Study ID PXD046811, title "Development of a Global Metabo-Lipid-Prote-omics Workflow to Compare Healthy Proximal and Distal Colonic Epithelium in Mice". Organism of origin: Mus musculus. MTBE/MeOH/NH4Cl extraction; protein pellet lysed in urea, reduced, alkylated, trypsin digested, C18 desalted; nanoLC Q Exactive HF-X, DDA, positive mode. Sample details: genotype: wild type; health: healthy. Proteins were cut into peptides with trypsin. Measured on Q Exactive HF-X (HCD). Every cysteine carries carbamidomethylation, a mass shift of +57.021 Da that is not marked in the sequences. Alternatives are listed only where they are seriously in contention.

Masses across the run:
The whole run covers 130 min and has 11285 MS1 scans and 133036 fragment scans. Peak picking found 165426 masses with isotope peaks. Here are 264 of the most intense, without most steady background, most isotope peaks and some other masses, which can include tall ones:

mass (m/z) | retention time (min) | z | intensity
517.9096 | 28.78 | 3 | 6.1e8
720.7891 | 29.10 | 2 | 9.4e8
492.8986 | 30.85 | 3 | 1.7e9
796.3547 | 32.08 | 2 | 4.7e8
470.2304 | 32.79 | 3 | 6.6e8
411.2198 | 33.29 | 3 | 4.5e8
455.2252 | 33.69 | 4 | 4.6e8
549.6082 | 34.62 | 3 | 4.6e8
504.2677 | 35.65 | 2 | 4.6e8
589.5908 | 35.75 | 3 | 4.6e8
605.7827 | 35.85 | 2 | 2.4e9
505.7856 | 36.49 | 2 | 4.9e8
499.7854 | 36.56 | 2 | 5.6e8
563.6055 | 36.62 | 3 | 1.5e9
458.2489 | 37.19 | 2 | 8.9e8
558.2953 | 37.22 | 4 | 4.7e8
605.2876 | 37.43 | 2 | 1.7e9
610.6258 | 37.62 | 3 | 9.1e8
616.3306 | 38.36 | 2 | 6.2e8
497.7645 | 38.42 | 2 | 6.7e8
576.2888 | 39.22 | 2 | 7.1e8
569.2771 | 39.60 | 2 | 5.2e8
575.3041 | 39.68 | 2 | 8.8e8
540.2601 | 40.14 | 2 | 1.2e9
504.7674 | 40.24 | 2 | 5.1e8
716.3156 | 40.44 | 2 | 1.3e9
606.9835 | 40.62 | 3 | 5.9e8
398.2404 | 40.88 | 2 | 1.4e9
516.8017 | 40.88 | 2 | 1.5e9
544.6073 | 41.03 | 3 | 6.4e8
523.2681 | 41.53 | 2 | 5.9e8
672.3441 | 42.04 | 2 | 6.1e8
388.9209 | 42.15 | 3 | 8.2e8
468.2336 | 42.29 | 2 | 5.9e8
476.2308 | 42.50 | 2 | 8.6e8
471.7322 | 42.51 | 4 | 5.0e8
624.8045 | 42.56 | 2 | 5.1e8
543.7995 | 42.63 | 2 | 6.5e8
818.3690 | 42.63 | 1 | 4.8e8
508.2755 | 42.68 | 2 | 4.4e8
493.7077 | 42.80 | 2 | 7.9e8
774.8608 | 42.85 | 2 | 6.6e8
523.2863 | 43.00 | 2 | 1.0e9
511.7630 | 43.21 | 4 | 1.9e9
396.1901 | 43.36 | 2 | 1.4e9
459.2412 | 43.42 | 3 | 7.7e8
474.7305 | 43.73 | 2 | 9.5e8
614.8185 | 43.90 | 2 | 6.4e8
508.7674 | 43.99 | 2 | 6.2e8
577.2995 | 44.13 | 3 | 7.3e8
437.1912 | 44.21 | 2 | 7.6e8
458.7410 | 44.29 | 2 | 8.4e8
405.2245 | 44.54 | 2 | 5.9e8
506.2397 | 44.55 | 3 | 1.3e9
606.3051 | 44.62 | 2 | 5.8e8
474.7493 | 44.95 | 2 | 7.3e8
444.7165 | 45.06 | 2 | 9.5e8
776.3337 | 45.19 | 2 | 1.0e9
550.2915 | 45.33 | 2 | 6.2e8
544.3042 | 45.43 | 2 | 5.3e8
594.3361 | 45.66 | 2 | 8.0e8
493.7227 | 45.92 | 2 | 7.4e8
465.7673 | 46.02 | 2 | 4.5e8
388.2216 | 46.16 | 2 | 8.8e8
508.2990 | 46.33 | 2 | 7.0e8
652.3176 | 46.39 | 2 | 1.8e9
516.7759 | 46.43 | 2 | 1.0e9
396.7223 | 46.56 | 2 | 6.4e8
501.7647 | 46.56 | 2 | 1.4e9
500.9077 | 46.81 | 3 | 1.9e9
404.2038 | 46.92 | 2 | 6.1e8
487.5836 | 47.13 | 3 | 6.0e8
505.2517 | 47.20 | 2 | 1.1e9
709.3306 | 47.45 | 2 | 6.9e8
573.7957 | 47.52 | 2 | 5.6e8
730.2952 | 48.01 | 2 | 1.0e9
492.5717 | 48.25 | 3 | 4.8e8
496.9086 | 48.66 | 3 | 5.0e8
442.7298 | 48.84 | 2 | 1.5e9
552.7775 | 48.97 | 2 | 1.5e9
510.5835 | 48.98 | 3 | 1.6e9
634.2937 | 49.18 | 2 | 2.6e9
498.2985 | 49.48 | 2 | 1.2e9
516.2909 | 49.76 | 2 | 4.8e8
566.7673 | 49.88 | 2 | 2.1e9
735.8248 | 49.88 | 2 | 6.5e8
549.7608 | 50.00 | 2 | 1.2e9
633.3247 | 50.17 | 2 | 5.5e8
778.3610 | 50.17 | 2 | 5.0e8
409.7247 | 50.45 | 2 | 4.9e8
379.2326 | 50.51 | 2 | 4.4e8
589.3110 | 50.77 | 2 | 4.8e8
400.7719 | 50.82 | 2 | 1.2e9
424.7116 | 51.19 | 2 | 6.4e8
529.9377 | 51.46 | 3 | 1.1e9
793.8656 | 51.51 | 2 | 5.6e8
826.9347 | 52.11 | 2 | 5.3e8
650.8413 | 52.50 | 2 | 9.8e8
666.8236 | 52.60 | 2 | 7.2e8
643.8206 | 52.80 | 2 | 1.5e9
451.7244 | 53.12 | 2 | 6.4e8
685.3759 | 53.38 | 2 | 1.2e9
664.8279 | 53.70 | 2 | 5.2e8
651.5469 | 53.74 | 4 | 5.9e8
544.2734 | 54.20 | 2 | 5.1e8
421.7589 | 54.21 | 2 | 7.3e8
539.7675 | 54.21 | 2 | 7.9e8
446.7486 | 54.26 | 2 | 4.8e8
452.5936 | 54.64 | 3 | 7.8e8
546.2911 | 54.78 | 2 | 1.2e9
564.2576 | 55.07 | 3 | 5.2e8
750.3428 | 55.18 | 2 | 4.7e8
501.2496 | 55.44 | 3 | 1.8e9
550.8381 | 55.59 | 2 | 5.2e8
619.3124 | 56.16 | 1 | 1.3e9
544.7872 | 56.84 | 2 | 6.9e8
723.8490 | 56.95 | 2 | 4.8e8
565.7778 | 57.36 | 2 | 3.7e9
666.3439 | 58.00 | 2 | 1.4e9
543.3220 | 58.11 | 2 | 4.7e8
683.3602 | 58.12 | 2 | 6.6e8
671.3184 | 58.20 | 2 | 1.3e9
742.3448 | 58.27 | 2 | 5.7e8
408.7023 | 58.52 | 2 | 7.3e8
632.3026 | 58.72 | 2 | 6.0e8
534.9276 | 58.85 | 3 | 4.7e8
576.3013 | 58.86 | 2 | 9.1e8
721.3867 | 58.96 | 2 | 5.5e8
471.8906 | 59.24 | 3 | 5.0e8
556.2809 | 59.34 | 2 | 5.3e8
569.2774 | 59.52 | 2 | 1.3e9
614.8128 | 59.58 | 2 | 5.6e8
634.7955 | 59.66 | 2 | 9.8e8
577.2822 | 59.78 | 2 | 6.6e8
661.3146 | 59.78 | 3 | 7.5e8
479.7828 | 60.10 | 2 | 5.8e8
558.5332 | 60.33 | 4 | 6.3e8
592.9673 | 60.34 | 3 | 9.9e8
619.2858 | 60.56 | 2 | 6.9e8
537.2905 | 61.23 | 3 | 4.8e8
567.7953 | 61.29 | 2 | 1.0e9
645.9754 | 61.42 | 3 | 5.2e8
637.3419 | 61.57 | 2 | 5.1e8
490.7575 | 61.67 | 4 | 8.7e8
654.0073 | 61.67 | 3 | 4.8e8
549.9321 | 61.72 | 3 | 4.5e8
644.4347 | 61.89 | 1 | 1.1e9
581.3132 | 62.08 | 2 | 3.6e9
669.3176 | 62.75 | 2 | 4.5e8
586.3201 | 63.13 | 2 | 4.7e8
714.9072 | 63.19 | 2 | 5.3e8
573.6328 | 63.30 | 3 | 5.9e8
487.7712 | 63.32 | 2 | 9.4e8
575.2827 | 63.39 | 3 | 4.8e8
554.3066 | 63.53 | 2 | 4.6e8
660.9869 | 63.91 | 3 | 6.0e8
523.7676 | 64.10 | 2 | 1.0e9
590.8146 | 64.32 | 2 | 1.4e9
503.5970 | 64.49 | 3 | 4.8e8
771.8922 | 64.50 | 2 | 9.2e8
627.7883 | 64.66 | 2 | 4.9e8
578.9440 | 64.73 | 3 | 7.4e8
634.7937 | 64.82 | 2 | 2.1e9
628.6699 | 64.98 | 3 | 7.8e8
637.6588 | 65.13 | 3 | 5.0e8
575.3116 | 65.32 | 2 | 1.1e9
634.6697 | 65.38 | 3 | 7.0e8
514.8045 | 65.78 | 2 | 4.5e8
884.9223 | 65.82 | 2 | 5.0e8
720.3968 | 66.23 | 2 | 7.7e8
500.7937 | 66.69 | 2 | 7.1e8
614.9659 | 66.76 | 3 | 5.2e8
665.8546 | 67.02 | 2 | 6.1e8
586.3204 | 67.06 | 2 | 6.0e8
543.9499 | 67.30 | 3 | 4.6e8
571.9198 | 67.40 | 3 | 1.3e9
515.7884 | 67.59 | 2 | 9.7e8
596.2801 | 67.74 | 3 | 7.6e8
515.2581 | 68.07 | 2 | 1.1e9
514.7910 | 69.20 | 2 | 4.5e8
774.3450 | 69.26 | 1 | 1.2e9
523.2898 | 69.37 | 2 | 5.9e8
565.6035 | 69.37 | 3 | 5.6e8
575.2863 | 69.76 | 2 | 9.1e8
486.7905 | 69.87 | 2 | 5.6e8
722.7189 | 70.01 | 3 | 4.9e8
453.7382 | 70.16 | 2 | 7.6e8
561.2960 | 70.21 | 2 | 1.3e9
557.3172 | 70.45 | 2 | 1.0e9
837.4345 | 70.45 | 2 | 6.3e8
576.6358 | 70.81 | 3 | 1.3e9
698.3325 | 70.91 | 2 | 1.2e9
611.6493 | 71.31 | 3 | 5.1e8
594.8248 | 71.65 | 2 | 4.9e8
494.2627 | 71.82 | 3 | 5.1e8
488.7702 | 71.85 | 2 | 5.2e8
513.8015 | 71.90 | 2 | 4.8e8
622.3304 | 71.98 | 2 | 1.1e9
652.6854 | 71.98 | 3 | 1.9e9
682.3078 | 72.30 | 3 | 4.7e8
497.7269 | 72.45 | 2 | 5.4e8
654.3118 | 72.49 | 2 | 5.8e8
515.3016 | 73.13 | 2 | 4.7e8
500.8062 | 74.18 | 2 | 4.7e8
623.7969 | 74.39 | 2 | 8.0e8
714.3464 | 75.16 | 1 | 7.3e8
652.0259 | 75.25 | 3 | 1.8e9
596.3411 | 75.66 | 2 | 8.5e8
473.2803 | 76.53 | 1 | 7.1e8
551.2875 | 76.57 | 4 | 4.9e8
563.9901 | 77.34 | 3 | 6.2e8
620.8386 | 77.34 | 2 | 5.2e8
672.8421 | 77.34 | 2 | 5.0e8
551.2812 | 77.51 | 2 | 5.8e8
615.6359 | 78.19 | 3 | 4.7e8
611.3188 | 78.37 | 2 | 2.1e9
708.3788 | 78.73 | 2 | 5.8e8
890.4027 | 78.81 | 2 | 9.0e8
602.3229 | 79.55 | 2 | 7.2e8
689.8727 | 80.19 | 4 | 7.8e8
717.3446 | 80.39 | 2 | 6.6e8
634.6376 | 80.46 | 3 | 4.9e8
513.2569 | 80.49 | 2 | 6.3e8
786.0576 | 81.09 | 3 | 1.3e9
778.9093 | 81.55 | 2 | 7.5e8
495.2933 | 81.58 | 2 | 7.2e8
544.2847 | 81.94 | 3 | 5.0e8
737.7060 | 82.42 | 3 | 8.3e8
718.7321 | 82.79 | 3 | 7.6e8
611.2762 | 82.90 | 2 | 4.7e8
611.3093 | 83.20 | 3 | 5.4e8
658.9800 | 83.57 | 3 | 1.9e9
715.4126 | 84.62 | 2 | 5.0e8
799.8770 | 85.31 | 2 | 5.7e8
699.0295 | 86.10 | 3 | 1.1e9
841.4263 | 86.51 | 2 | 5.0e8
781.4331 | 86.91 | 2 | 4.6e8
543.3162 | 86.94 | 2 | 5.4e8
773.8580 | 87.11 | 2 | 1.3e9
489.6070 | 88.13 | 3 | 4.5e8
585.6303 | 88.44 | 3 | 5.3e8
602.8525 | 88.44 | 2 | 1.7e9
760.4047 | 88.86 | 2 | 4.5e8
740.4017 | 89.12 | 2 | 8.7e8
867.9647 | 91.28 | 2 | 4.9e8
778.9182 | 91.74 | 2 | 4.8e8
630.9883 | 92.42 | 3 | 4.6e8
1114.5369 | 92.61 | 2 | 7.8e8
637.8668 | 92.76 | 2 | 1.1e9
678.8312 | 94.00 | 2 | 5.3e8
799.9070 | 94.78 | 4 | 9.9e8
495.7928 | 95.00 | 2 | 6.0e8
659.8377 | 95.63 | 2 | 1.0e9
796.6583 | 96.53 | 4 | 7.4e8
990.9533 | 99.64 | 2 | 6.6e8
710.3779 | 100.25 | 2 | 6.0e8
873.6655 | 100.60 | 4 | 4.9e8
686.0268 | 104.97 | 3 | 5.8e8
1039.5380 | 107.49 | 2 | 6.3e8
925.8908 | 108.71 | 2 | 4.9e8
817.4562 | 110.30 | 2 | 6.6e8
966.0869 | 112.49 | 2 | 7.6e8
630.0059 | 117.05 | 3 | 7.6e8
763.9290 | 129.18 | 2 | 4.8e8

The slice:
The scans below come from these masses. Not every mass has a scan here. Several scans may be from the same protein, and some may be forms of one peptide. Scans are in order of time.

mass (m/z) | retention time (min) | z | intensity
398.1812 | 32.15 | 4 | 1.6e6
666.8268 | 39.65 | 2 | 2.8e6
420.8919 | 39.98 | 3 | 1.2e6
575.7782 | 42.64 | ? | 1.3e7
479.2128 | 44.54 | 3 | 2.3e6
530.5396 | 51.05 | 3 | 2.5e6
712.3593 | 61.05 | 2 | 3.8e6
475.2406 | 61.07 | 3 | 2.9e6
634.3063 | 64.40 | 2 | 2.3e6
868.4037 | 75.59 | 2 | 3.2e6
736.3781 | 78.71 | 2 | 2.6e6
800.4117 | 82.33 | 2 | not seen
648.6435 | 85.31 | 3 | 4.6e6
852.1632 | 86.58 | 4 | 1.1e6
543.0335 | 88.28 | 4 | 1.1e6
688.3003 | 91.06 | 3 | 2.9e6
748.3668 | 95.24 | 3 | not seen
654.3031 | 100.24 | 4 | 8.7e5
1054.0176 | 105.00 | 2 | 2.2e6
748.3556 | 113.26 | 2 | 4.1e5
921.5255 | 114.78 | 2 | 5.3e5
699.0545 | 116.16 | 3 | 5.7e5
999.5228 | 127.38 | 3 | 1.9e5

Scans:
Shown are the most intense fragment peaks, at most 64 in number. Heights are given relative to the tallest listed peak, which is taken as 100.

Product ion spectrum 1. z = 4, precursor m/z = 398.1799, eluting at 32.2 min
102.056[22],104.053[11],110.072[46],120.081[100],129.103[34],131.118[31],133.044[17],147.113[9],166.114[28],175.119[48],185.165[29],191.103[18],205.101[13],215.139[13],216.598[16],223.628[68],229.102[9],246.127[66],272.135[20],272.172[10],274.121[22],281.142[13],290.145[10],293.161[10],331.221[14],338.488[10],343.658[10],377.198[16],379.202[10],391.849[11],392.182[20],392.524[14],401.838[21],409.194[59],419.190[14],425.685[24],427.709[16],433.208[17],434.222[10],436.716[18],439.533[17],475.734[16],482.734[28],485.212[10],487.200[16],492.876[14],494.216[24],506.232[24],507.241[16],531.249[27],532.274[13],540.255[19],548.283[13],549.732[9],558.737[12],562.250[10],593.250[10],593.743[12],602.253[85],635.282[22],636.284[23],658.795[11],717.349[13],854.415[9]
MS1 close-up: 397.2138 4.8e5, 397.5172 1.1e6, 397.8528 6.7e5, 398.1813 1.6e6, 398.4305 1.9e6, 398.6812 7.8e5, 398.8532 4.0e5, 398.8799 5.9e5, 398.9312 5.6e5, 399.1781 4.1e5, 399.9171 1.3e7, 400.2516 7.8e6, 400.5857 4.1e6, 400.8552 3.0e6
Proposed sequence: LCLSEHSSDDDRR
Estimated confidence: near certain, 99%
Protein: Reversion-inducing cysteine-rich protein with Kazal motifs (Reck, Q9Z0J1)
Peak identities: 102.056 is Imm-E; 110.072 is Imm-H; 133.044 is Imm-C(cam); 166.114 is y2(2+); 175.119 is y1; 223.628 is y3(2+); 246.127 is a2; 272.135 is y4-H2O(2+); 274.121 is b2; 281.142 is y4(2+); 331.221 is y2; 401.838 is y10(3+); 425.685 is y7(2+); 439.533 is y11(3+); 485.212 is y8-H2O(2+); 492.876 is y12(3+); 494.216 is y8(2+); 549.732 is y9-H2O(2+); 558.737 is y9(2+); 593.250 is y10-H2O(2+); 593.743 is y10-NH3(2+); 602.253 is y10(2+); 658.795 is y11(2+)
Likely co-fragmented peptide: VIQHNALEDR [z=3] - 290.145 is y2; 419.190 is y3; 532.274 is y4; 717.349 is y6; 854.415 is y7

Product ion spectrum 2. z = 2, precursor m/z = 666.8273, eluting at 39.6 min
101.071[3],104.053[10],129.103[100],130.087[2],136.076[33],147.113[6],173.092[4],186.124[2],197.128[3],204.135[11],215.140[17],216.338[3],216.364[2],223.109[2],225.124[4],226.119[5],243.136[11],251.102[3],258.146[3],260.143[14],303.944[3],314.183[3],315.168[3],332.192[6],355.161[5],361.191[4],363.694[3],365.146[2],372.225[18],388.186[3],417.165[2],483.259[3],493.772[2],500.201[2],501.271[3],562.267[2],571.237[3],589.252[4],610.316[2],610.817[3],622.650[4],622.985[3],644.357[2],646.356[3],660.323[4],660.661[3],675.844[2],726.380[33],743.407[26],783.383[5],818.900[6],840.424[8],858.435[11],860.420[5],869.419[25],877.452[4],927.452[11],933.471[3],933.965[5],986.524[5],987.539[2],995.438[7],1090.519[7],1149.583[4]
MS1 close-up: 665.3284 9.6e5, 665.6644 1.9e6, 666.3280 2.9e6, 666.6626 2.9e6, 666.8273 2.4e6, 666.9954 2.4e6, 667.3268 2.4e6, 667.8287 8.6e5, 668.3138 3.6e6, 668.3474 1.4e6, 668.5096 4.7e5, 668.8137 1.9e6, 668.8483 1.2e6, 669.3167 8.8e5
Proposed sequence: ELYSNPQEPQK
Estimated confidence: near certain, 99%
Protein: Sucrase-isomaltase, intestinal (Mgam2-ps, A0A571BDS5)
Peak identities: 101.071 is Imm-Q; 129.103 is y1-H2O; 130.087 is y1-NH3; 136.076 is Imm-Y; 147.113 is y1; 215.140 is a2; 225.124 is b2-H2O; 243.136 is b2; 258.146 is y2-NH3; 315.168 is y5(2+); 355.161 is PQE internal; 363.694 is y6(2+); 365.146 is YSN internal; 372.225 is y3; 388.186 is b3-H2O; 483.259 is y4-H2O; 501.271 is y4; 726.380 is y6; 840.424 is y7; 927.452 is y8; 1090.519 is y9
Likely co-fragmented peptide: MKTATDEAYKDPSNLQGK [z=3] - 204.135 is y2; 260.143 is b2; 332.192 is y3; 361.191 is b3; 646.356 is y6; 743.407 is y7; 858.435 is y8; 986.524 is y9

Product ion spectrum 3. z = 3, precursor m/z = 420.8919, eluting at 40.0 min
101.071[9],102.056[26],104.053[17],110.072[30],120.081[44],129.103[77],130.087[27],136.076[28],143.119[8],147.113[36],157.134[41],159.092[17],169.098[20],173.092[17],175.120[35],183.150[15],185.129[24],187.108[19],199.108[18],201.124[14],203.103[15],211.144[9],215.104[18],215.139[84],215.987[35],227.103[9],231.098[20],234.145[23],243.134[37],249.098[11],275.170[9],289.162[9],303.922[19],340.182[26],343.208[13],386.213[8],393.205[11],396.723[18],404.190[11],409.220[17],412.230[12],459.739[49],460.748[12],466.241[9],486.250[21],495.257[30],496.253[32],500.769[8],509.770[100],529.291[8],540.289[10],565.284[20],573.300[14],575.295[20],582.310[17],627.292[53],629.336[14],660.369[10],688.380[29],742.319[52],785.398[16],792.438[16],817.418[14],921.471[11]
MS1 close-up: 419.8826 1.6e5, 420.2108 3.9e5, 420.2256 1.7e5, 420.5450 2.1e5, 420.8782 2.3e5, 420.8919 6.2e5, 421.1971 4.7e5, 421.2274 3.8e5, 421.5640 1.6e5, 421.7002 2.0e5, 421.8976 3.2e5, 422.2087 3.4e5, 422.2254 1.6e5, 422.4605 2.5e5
Proposed sequence: LEPESRPAFSK
Estimated confidence: near certain, 99%
Protein: LIM domain kinase 2 (Limk2, O54785)
Peak identities: 102.056 is Imm-E; 120.081 is Imm-F; 129.103 is y1-H2O; 130.087 is y1-NH3; 147.113 is y1; 215.139 is a2; 234.145 is y2; 243.134 is b2; 340.182 is y9(3+); 396.723 is y7(2+); 412.230 is SRPA internal; 500.769 is y9-H2O(2+); 509.770 is y9(2+); 565.284 is y10-H2O(2+); 688.380 is y6-NH3; 792.438 is y7

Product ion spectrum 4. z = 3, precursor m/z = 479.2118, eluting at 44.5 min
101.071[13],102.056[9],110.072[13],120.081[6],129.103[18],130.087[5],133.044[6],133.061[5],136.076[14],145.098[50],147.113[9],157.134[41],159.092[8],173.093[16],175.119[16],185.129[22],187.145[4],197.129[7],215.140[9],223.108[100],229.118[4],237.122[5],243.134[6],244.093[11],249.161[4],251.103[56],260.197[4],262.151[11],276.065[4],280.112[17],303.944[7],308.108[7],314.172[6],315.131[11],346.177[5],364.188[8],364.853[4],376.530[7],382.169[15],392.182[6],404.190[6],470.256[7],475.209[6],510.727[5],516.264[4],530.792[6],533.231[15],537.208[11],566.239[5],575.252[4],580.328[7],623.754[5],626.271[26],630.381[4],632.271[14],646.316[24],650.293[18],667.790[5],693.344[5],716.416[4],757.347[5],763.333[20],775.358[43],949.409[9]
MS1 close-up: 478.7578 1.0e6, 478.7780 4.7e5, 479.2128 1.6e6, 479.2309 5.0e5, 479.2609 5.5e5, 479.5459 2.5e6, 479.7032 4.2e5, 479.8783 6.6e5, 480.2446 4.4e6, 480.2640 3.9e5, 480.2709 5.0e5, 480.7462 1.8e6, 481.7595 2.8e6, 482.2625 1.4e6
Proposed sequence: TANEAWHGSCFR
Estimated confidence: near certain, 99%
Protein: LIM domain kinase 2 (Limk2, O54785)
Peak identities: 102.056 is Imm-E; 110.072 is Imm-H; 120.081 is Imm-F; 133.044 is Imm-C(cam); 145.098 is a2; 159.092 is Imm-W; 173.093 is b2; 175.119 is y1; 315.131 is ANE internal; 382.169 is y6(2+); 475.209 is y7(2+); 510.727 is y8(2+); 566.239 is y9-H2O(2+); 575.252 is y9(2+); 623.754 is y10-NH3(2+); 626.271 is y5; 632.271 is y10(2+); 667.790 is y11(2+); 763.333 is y6; 949.409 is y7

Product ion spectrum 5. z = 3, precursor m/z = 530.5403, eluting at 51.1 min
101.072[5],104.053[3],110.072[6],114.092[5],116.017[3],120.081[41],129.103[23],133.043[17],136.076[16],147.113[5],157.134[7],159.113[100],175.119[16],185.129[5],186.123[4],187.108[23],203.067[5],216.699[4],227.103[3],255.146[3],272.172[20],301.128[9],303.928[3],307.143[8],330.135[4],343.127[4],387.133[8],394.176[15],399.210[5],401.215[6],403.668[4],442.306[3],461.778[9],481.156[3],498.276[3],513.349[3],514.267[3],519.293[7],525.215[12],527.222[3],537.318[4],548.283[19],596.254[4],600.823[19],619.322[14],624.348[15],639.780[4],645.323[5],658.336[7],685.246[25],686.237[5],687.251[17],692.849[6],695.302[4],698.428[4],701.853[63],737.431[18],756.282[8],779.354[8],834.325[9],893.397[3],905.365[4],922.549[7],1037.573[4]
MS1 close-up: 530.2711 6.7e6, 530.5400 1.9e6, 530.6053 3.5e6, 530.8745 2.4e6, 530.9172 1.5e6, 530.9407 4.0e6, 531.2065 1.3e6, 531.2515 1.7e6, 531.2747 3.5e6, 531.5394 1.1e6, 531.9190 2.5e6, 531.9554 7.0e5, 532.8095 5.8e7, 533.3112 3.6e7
Proposed sequence: YHPECFACMSCK
Estimated confidence: near certain, 99%
Protein: LIM domain kinase 2 (Limk2, O54785)
Peak identities: 104.053 is Imm-M; 110.072 is Imm-H; 120.081 is Imm-F; 129.103 is y1-H2O; 133.043 is Imm-C(cam); 136.076 is Imm-Y; 147.113 is y1; 301.128 is b2; 307.143 is y2; 343.127 is y5(2+); 387.133 is PEC internal; 394.176 is y3; 525.215 is y4; 527.222 is b4; 685.246 is y5; 687.251 is b5; 756.282 is y6; 834.325 is b6; 905.365 is b7
Likely co-fragmented peptide: SVSDYDGKLSSFKR [z=3] - 175.119 is y1; 187.108 is b2; 537.318 is y4; 624.348 is y5; 737.431 is y6; 922.549 is y8; 1037.573 is y9

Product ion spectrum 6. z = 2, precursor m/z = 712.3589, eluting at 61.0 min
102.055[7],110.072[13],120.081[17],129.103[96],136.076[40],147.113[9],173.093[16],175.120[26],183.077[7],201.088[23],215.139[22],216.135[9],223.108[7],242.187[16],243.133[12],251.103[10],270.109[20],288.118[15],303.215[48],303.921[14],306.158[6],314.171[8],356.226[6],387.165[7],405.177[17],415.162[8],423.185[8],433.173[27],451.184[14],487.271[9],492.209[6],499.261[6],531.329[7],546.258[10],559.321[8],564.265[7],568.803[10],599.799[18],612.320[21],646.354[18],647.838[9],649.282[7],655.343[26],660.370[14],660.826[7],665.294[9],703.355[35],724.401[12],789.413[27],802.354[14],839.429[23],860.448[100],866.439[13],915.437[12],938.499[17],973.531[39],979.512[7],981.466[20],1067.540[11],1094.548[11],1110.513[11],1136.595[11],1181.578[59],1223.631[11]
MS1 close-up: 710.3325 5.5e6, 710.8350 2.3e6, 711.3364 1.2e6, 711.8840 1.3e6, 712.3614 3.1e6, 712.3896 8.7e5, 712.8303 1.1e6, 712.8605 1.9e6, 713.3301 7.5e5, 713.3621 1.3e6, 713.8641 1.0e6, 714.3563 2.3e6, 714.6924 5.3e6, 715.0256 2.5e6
Proposed sequence: EASYIAEELDKR
Estimated confidence: near certain, 99%
Protein: Kinesin family member 13B (Kif13b, A0A286YCV9)
Peak identities: 102.055 is a1; 136.076 is Imm-Y; 173.093 is a2; 175.120 is y1; 183.077 is b2-H2O; 201.088 is b2; 215.139 is EL-CO internal; 223.108 is SY-CO internal; 243.133 is EL internal; 251.103 is SY internal; 270.109 is b3-H2O; 288.118 is b3; 303.215 is y2; 314.171 is IAE internal; 433.173 is b4-H2O; 451.184 is b4; 487.271 is y8(2+); 531.329 is y4; 546.258 is b5-H2O; 564.265 is b5; 568.803 is y9(2+); 612.320 is y10(2+); 647.838 is y11(2+); 660.370 is y5; 703.355 is parent-H2O(2+); 789.413 is y6; 860.448 is y7; 973.531 is y8; 1136.595 is y9; 1223.631 is y10

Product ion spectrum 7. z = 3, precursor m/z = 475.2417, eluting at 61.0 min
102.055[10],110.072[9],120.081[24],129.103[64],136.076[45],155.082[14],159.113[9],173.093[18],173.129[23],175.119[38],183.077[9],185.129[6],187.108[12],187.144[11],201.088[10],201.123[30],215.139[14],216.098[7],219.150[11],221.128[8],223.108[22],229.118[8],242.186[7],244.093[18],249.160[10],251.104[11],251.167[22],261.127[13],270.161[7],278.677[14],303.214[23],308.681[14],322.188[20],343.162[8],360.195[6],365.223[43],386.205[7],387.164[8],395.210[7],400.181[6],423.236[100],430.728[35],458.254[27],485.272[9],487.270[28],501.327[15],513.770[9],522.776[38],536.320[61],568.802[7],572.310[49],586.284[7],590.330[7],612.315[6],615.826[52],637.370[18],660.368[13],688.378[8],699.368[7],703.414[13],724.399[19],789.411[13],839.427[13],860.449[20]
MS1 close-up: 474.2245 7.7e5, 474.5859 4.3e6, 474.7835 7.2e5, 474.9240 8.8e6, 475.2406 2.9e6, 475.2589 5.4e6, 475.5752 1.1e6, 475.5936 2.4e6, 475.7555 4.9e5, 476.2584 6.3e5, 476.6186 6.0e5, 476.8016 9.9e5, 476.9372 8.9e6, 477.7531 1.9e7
The same neutral mass as scan 6, at another charge and at about the same time. Shared peaks include scan 6's y1, y2, y5, y6, y7, y8(2+), y9(2+) and y10(2+).
Proposed sequence: EASYIAEELDKR
Estimated confidence: near certain, 99%
Protein: Kinesin family member 13B (Kif13b, A0A286YCV9)
Peak identities: 102.055 is a1; 136.076 is Imm-Y; 173.093 is a2; 175.119 is y1; 183.077 is b2-H2O; 201.088 is b2; 303.214 is y2; 386.205 is y6-H2O(2+); 395.210 is y6(2+); 430.728 is y7(2+); 487.270 is y8(2+); 568.802 is y9(2+); 612.315 is y10(2+); 660.368 is y5; 789.411 is y6; 860.449 is y7
Likely co-fragmented peptide: IKNEVDSTLTFR [z=3] - 242.186 is b2; 322.188 is y2; 423.236 is y3; 485.272 is b4; 536.320 is y4; 637.370 is y5; 699.368 is b6; 724.399 is y6; 839.427 is y7

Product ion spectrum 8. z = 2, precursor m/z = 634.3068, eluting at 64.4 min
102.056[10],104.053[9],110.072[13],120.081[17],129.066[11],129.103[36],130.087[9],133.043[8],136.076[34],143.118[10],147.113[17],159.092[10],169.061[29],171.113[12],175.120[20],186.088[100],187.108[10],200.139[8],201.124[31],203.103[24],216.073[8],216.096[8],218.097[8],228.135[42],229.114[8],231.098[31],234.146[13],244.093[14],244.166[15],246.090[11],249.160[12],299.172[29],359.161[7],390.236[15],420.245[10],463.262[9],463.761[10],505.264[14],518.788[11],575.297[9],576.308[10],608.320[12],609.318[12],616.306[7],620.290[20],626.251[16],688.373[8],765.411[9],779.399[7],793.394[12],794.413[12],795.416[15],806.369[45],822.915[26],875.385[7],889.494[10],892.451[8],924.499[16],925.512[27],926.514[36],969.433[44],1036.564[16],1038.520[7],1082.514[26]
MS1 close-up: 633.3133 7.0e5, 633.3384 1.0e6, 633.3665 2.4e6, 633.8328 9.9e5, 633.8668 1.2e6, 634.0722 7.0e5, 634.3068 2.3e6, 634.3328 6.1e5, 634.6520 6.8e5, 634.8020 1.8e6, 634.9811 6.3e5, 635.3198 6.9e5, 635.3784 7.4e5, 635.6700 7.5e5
Proposed sequence: GQLYWDDGVSK
Estimated confidence: very likely, 90%
Protein: Sucrase-isomaltase, intestinal (Mgam2-ps, A0A571BDS5)
Peak identities: 129.103 is y1-H2O; 130.087 is y1-NH3; 136.076 is Imm-Y; 147.113 is y1; 159.092 is Imm-W; 169.061 is b2-NH3; 186.088 is b2; 234.146 is y2; 299.172 is b3; 390.236 is y4; 505.264 is y5; 620.290 is y6; 806.369 is y7; 969.433 is y8; 1082.514 is y9

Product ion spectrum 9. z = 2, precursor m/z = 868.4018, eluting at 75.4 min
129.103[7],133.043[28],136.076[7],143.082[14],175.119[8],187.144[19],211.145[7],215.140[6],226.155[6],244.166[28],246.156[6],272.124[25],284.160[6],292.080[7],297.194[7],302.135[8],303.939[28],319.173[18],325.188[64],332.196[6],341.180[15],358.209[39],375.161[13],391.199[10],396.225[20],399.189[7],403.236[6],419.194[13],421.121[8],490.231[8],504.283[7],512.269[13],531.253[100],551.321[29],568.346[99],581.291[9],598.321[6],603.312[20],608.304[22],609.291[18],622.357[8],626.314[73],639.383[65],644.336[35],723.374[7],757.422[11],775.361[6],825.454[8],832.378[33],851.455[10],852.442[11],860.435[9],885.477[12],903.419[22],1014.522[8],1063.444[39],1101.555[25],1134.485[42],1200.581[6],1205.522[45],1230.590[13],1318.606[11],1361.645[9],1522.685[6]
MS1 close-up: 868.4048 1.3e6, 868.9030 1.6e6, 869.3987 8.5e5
Proposed sequence: TLCMESEQILPDGSR
Estimated confidence: near certain, 99%
Protein: Sucrase-isomaltase, intestinal (Mgam2-ps, A0A571BDS5)
Peak identities: 133.043 is Imm-C(cam); 175.119 is y1; 187.144 is a2; 215.140 is b2; 319.173 is y3; 421.121 is CME internal; 531.253 is y5; 644.336 is y6; 757.422 is y7; 885.477 is y8; 1014.522 is y9; 1101.555 is y10; 1230.590 is y11; 1361.645 is y12

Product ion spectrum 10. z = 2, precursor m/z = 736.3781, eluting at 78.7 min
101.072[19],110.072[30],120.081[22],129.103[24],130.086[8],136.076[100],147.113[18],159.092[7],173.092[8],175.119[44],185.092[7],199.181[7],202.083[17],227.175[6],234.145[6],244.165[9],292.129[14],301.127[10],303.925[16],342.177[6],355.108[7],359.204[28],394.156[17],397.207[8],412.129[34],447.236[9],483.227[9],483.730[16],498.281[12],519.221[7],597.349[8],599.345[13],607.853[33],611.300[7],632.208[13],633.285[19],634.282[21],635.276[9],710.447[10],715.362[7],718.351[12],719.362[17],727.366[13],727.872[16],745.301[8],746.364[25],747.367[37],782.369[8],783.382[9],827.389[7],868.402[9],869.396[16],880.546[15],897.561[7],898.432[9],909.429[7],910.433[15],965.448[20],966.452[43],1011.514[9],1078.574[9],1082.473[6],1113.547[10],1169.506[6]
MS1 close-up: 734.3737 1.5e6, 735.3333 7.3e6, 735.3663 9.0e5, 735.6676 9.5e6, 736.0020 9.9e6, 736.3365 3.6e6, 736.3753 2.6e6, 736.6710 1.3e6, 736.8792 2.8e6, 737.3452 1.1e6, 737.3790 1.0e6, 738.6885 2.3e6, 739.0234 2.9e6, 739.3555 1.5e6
Proposed sequence: CN[Ammonia-loss]PGYGLLVRPSR
Estimated confidence: very likely, 90%
Protein: Kinesin family member 13B (Kif13b, A0A286YCV9)
Peak identities: 136.076 is Imm-Y; 175.119 is y1; 342.177 is y3-NH3; 355.108 is b3; 359.204 is y3; 412.129 is b4; 498.281 is y4-NH3; 597.349 is y5-NH3; 599.345 is y11-NH3(2+); 607.853 is y11(2+); 632.208 is b6; 727.366 is parent-H2O(2+); 727.872 is parent-NH3(2+); 745.301 is b7; 880.546 is y8-NH3; 897.561 is y8; 1113.547 is b10

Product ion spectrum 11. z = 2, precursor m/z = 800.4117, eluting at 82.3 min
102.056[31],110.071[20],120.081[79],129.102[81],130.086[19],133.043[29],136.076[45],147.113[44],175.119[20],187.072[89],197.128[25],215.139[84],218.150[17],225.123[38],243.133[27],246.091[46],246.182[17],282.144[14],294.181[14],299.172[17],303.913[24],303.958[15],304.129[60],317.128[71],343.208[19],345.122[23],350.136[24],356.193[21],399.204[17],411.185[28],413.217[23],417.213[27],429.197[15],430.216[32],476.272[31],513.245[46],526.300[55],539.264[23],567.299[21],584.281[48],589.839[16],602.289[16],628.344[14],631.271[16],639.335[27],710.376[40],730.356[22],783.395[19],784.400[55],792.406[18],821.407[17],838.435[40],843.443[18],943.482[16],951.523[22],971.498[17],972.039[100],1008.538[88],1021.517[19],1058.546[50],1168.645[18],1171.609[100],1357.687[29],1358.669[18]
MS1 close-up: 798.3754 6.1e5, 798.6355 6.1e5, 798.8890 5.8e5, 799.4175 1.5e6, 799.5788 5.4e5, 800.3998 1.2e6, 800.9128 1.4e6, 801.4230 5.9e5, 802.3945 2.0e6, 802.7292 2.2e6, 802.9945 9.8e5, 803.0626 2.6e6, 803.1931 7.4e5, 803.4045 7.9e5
Proposed sequence: AVACSLQIKPCHSK picked at isotope +1
Estimated confidence: toss-up, 45%
Runners-up: something else (toss-up, 55%)
Protein: Reversion-inducing cysteine-rich protein with Kazal motifs (Reck, Q9Z0J1), if the peptide is right
Peak identities: 110.071 is Imm-H; 129.102 is y1-H2O; 130.086 is y1-NH3; 133.043 is Imm-C(cam); 147.113 is y1; 584.281 is b6-H2O; 602.289 is b6; 730.356 is b7; 843.443 is b8; 1357.687 is y11

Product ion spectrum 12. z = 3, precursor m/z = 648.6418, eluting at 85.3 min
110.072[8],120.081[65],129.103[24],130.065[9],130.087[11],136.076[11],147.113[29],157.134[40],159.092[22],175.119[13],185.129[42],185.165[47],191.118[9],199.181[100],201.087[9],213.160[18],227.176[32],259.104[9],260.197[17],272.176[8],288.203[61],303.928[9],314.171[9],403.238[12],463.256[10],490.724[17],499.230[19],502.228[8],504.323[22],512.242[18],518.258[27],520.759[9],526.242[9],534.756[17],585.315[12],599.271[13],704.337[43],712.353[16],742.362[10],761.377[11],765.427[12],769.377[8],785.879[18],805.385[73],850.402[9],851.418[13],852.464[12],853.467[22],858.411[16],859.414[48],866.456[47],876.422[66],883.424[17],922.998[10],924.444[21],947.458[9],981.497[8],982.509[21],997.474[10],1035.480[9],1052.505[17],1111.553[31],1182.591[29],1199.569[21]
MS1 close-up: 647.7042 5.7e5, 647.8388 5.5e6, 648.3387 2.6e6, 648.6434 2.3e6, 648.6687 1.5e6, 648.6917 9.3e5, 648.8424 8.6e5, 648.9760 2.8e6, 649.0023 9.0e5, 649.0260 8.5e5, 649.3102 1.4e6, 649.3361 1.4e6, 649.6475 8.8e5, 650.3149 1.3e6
Proposed sequence: FAGHWLGNNAATWDDLR
Estimated confidence: near certain, 99%
Protein: Sucrase-isomaltase, intestinal (Mgam2-ps, A0A571BDS5)
Peak identities: 110.072 is Imm-H; 120.081 is Imm-F; 159.092 is Imm-W; 175.119 is y1; 191.118 is a2; 288.203 is y2; 490.724 is b9-NH3(2+); 499.230 is b9(2+); 518.258 is y4; 526.242 is b10-NH3(2+); 534.756 is b10(2+); 599.271 is b5; 704.337 is y5; 712.353 is b6; 769.377 is b7; 805.385 is y6; 858.411 is y7-H2O; 876.422 is y7; 883.424 is b8; 947.458 is y8; 997.474 is b9
Likely co-fragmented peptide: IAEESNFPFIK [z=2] - 147.113 is y1; 185.129 is b2; 260.197 is y2; 314.171 is b3; 765.427 is y6; 852.464 is y7; 1035.480 is b9

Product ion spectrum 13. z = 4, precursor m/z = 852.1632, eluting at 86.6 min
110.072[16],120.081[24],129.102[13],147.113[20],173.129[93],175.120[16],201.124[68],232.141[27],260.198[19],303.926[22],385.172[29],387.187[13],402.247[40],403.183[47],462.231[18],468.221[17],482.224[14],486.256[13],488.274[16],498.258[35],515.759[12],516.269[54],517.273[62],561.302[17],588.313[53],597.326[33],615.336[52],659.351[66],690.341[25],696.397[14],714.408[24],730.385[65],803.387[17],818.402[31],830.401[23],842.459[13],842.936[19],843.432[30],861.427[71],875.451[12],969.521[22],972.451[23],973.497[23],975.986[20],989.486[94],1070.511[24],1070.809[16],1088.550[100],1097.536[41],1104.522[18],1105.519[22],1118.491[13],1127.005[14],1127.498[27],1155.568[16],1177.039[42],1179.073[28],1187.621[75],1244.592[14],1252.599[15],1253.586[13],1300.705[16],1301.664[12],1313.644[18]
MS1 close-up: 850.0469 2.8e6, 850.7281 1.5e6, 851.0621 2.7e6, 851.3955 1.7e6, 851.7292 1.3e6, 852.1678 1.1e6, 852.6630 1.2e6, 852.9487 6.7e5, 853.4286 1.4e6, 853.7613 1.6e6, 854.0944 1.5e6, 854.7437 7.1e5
Proposed sequence: VPHYDVHSLYGWSQTRPTYEAVQEVTGER picked at isotope +1
Estimated confidence: very likely, 90%
Protein: Sucrase-isomaltase, intestinal (Mgam2-ps, A0A571BDS5)
Peak identities: 110.072 is Imm-H; 175.120 is y1; 462.231 is y4; 468.221 is b8(2+); 515.759 is b9-H2O(2+); 561.302 is y5; 690.341 is y6; 818.402 is y7; 830.401 is b7-H2O; 975.986 is y17(2+); 1097.536 is y19(2+); 1179.073 is y20(2+); 1244.592 is b21(2+)

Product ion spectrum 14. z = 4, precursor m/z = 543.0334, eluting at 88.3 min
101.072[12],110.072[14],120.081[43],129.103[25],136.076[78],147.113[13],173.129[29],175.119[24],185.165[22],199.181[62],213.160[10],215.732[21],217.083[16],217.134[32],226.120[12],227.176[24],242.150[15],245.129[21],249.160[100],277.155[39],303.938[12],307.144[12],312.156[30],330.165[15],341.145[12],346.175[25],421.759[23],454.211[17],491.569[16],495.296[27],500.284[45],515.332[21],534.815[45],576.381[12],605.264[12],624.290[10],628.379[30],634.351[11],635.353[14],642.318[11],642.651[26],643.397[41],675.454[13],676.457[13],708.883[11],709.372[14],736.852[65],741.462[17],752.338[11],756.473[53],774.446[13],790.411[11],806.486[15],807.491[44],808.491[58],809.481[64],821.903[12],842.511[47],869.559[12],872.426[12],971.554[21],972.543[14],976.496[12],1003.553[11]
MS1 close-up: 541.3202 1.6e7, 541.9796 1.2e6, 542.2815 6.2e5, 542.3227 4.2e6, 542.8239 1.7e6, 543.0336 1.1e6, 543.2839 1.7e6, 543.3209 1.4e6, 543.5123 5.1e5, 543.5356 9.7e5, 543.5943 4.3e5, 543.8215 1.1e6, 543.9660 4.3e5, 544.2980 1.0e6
Proposed sequence: ILQATGLPQHLCHFVFCK
Estimated confidence: very likely, 90%
Protein: Kinesin family member 13B (Kif13b, A0A286YCV9)
Peak identities: 101.072 is Imm-Q; 110.072 is Imm-H; 120.081 is Imm-F; 129.103 is y1-H2O; 147.113 is y1; 199.181 is a2; 227.176 is b2; 307.144 is y2; 454.211 is y3; 491.569 is y11(3+); 624.290 is y9(2+); 736.852 is y11(2+); 821.903 is y13(2+); 872.426 is y14(2+)

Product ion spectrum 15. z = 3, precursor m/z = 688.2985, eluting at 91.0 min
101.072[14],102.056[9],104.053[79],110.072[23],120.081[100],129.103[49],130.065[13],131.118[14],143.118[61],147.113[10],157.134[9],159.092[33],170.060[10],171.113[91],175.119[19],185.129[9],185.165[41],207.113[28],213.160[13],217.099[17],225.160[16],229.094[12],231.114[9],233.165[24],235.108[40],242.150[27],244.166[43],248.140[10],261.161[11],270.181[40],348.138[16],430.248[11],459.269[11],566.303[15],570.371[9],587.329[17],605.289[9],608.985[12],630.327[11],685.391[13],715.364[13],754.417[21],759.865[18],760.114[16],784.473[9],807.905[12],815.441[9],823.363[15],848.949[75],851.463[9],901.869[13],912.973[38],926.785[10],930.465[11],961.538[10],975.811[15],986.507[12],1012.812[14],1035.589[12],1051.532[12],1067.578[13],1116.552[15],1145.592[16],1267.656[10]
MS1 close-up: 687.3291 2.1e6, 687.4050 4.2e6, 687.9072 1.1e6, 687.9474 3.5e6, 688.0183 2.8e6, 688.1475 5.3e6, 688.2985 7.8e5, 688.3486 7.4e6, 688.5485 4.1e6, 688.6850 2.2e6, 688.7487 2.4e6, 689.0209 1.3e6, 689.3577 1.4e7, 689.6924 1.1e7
Proposed sequence: IFAYDHCFWSMDESVR
Estimated confidence: very likely, 90%
Protein: Kinesin family member 13B (Kif13b, A0A286YCV9)
Peak identities: 102.056 is Imm-E; 104.053 is Imm-M; 110.072 is Imm-H; 120.081 is Imm-F; 159.092 is Imm-W; 175.119 is y1; 233.165 is a2; 261.161 is b2; 605.289 is y5; 823.363 is y7; 901.869 is y14(2+)
Likely co-fragmented peptide: VAVIQFSEDSKMEFPLNAHFSKDEVQNAVR [z=5] - 171.113 is b2; 270.181 is b3; 459.269 is y4; 587.329 is y5; 815.441 is y7; 930.465 is y8; 1145.592 is y10

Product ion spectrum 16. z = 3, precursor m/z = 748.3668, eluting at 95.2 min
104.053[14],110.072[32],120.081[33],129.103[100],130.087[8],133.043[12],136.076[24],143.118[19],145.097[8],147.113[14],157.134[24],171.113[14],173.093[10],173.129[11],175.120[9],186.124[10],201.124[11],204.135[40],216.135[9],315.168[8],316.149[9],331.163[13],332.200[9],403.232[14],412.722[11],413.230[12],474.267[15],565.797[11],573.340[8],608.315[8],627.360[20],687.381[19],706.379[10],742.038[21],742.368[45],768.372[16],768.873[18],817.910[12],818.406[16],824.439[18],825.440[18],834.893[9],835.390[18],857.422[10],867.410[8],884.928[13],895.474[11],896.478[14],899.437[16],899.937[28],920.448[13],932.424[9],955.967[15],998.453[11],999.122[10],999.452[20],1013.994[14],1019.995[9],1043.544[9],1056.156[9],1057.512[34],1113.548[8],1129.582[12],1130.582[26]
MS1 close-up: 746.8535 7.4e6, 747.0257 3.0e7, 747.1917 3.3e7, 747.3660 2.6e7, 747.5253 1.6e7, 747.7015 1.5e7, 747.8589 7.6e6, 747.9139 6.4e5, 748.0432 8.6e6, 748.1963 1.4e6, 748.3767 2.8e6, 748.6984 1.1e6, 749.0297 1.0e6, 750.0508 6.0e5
Proposed sequence: unidentified
A peptide near this m/z would explain some peaks: KSDIYVCMISFAHNVAAQGK [z=3] - 147.113 is y1; 204.135 is y2; 216.135 is b2; 331.163 is b3; 403.232 is y4; 474.267 is y5; 573.340 is y6; 687.381 is y7; 706.379 is b6; 824.439 is y8; 895.474 is y9; 1129.582 is y11

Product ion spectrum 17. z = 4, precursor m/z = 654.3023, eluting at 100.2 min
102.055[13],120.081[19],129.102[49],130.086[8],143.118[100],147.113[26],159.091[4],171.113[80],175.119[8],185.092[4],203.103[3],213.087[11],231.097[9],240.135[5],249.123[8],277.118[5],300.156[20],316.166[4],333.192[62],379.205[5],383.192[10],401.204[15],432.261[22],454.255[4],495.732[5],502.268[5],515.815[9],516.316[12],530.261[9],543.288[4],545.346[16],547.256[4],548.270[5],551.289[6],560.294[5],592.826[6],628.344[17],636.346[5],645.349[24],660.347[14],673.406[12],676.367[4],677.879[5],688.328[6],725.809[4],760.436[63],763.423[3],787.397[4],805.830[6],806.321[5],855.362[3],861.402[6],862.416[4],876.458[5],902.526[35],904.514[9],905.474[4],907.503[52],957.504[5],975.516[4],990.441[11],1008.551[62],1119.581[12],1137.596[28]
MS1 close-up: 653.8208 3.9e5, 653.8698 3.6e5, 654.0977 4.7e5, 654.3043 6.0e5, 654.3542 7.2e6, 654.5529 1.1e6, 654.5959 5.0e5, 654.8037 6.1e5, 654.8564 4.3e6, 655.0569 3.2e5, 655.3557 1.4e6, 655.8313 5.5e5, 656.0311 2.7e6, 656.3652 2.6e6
Proposed sequence: QRDFLPFVCDGCSGIFCLEHR picked at isotope +1
Estimated confidence: very likely, 85%
Runners-up: something else (long shot, 15%)
Protein: AN1-type zinc finger protein 1 (Zfand1, Q8BFR6)
Peak identities: 102.055 is Imm-E; 120.081 is Imm-F; 175.119 is y1; 379.205 is b6(2+); 502.268 is b8(2+); 547.256 is b4; 660.347 is b5; 725.809 is y12(2+); 805.830 is y13(2+); 855.362 is y14(2+); 861.402 is y6

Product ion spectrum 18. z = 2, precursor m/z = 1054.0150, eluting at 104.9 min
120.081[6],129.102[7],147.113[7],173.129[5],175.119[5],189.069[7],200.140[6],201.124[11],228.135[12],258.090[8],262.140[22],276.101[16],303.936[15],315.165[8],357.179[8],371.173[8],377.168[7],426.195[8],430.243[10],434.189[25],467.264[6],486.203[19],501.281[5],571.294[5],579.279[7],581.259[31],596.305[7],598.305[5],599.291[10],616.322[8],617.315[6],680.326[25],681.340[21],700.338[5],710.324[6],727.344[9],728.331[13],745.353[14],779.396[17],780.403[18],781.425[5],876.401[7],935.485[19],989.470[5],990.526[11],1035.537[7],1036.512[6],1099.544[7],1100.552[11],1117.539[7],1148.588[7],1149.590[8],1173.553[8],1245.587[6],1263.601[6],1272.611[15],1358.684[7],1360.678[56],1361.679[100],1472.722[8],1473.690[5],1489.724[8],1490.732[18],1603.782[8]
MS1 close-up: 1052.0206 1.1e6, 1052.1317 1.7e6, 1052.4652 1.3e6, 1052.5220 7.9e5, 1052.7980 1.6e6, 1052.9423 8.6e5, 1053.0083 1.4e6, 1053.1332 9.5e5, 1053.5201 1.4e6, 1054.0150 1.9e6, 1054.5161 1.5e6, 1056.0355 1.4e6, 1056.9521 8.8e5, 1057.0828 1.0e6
Proposed sequence: LDQAASYLQQLMDEAPSAR
Estimated confidence: very likely, 90%
Protein: Valine--tRNA ligase, mitochondrial (Vars2, Q3U2A8)
Peak identities: 175.119 is y1; 201.124 is a2; 357.179 is b3; 430.243 is y4; 501.281 is y5; 727.344 is y7-H2O; 728.331 is y7-NH3; 745.353 is y7; 876.401 is y8; 989.470 is y9; 1099.544 is y10-H2O; 1100.552 is b10-H2O; 1117.539 is y10; 1245.587 is y11; 1358.684 is y12

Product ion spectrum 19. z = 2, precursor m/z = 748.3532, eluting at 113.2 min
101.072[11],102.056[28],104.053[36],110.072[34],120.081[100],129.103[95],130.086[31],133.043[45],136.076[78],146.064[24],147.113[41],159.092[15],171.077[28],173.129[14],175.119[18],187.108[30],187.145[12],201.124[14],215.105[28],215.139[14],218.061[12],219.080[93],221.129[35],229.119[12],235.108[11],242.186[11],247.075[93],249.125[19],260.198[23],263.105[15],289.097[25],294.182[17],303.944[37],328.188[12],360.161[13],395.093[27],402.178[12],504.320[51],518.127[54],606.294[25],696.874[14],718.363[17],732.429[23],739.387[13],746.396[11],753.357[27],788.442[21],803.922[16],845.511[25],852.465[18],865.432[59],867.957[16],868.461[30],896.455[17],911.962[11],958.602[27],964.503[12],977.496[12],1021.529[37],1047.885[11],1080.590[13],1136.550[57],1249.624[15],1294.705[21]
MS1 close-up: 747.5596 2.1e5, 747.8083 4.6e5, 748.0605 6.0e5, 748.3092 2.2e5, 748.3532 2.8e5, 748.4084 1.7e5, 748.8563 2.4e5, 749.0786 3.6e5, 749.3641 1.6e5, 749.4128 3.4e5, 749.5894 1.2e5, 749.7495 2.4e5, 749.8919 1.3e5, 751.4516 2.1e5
Proposed sequence: DMLDGVFDDLVEK
Estimated confidence: near certain, 99%
Protein: Caspase-12 (Casp12, O08736)
Peak identities: 102.056 is Imm-E; 104.053 is Imm-M; 120.081 is Imm-F; 129.103 is y1-H2O; 130.086 is y1-NH3; 147.113 is y1; 219.080 is a2; 247.075 is b2; 328.188 is DLV internal; 360.161 is b3; 718.363 is y6; 865.432 is y7; 964.503 is y8; 1021.529 is y9; 1136.550 is y10; 1249.624 is y11
Likely co-fragmented peptide: TFCQLILDPIFK [z=2] - 249.125 is b2; 294.182 is y2; 504.320 is y4; 732.429 is y6; 845.511 is y7; 958.602 is y8

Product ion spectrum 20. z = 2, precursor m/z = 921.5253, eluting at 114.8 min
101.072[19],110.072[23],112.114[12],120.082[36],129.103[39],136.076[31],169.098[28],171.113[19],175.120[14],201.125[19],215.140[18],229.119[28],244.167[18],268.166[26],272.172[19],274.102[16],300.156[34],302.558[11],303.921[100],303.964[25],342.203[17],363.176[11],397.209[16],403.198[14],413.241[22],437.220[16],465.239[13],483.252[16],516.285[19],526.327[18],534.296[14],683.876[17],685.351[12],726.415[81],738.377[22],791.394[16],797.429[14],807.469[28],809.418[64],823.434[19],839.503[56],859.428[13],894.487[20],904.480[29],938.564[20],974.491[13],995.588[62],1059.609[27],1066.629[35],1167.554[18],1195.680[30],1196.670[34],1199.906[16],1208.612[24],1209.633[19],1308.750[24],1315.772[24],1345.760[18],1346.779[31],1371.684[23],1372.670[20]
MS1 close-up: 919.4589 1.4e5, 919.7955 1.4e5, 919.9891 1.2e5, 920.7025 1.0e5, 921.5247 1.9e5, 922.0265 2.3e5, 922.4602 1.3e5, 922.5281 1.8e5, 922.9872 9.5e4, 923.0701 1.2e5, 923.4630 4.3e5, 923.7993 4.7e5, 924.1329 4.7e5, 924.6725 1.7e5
Proposed sequence: GLISYLEAGVLPSALNPK
Estimated confidence: near certain, 99%
Protein: Mitochondrial dynamics protein MID51 (Mief1, Q8BGV8)
Peak identities: 129.103 is y1-H2O; 136.076 is Imm-Y; 171.113 is b2; 244.167 is y2; 516.285 is b5-H2O; 534.296 is b5; 726.415 is y7; 839.503 is y8; 904.480 is b9; 938.564 is y9; 995.588 is y10; 1066.629 is y11; 1195.680 is y12; 1308.750 is y13

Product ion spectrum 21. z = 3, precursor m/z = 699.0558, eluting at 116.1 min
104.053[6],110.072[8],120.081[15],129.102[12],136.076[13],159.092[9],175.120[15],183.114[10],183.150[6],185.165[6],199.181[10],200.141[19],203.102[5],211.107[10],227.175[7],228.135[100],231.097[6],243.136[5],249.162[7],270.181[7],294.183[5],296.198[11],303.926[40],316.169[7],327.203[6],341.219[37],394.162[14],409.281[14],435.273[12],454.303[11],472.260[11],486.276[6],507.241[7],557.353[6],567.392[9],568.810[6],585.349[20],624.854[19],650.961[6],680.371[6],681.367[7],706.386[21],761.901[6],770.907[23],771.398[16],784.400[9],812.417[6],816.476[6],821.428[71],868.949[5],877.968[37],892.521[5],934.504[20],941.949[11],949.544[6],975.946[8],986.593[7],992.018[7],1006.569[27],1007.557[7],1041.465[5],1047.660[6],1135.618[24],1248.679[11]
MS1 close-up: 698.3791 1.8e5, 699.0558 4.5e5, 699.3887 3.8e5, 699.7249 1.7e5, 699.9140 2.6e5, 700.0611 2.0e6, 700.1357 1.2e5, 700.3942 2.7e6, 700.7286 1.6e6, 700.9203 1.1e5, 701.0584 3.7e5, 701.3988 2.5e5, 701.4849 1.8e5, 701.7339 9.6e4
Proposed sequence: LNLLTEYIEGGTLKDFLR
Estimated confidence: near certain, 99%
Protein: LIM domain kinase 2 (Limk2, O54785)
Peak identities: 120.081 is Imm-F; 136.076 is Imm-Y; 175.120 is y1; 199.181 is LL-CO internal; 200.141 is a2; 203.102 is TE-CO internal; 211.107 is b2-NH3; 227.175 is LL internal; 228.135 is b2; 231.097 is TE internal; 243.136 is IE internal; 341.219 is b3; 394.162 is TEY internal; 435.273 is y3; 454.303 is b4; 624.854 is y11(2+); 706.386 is y12(2+); 761.901 is y13-H2O(2+); 770.907 is y13(2+); 812.417 is y14-H2O(2+); 821.428 is y14(2+); 877.968 is y15(2+); 892.521 is y7; 934.504 is y16(2+); 949.544 is y8; 1006.569 is y9; 1135.618 is y10; 1248.679 is y11

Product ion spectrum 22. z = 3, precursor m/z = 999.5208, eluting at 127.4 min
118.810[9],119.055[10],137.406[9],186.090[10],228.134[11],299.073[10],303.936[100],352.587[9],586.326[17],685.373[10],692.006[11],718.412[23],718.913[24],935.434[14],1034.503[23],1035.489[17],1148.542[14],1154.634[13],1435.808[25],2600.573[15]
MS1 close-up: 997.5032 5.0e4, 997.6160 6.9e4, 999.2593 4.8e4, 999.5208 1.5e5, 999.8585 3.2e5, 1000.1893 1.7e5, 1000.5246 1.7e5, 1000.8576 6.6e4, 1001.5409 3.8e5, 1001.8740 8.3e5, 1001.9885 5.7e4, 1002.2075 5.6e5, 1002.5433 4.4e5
Proposed sequence: VGDDKCFLVNLNADPALNELLVYYLK
Estimated confidence: toss-up, 60%
Runners-up: something else (toss-up, 40%)
Protein: Kinesin family member 13B (Kif13b, A0A286YCV9), if the peptide is right
Peak identities: 586.326 is y4; 718.412 is y12(2+); 718.913 is y12(2+) iso1; 935.434 is b8; 1034.503 is b9; 1148.542 is b10; 1154.634 is y9; 1435.808 is y12

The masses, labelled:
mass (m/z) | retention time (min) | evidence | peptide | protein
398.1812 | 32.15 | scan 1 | LCLSEHSSDDDRR | Reck
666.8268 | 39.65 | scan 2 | ELYSNPQEPQK | Mgam2-ps
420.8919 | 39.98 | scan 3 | LEPESRPAFSK | Limk2
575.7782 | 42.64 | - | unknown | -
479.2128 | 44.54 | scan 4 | TANEAWHGSCFR | Limk2
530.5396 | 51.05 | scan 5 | YHPECFACMSCK | Limk2
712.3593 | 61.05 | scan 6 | EASYIAEELDKR | Kif13b
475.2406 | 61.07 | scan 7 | EASYIAEELDKR | Kif13b
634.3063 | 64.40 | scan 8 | GQLYWDDGVSK | Mgam2-ps
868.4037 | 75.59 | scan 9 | TLCMESEQILPDGSR | Mgam2-ps
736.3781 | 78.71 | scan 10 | CN[Ammonia-loss]PGYGLLVRPSR | Kif13b
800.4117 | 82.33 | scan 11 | AVACSLQIKPCHSK picked at isotope +1 (only a guess) | Reck, if the peptide is right
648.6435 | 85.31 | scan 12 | FAGHWLGNNAATWDDLR | Mgam2-ps
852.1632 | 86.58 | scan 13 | VPHYDVHSLYGWSQTRPTYEAVQEVTGER picked at isotope +1 | Mgam2-ps
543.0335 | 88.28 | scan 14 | ILQATGLPQHLCHFVFCK | Kif13b
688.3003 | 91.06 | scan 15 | IFAYDHCFWSMDESVR | Kif13b
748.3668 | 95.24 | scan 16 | unknown | -
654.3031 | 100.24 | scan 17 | QRDFLPFVCDGCSGIFCLEHR picked at isotope +1 | Zfand1
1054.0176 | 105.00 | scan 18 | LDQAASYLQQLMDEAPSAR | Vars2
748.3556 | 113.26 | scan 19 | DMLDGVFDDLVEK | Casp12
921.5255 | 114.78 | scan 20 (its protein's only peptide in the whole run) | GLISYLEAGVLPSALNPK | Mief1 (rests on one peptide)
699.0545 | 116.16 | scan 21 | LNLLTEYIEGGTLKDFLR | Limk2
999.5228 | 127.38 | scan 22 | VGDDKCFLVNLNADPALNELLVYYLK (uncertain) | Kif13b, if the peptide is right

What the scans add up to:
- Scans 2, 8, 9, 12 and 13: 5 peptides of Sucrase-isomaltase, intestinal (Mgam2-ps, A0A571BDS5). These scans cover residues 572-588, 803-813, 1362-1372 and 1422-1465 of its 2379 residues.
- Scans 3, 4, 5 and 21: 4 peptides of LIM domain kinase 2 (Limk2, O54785). These scans cover residues 28-39, 91-102, 401-418 and 586-596 of its 638 residues.
- Scans 6, 7, 10, 14 and 15: 4 peptides of Kinesin family member 13B (Kif13b, A0A286YCV9). These scans cover residues 55-70, 699-710, 874-891 and 1774-1786 of its 1847 residues. Scan 22 may belong here too.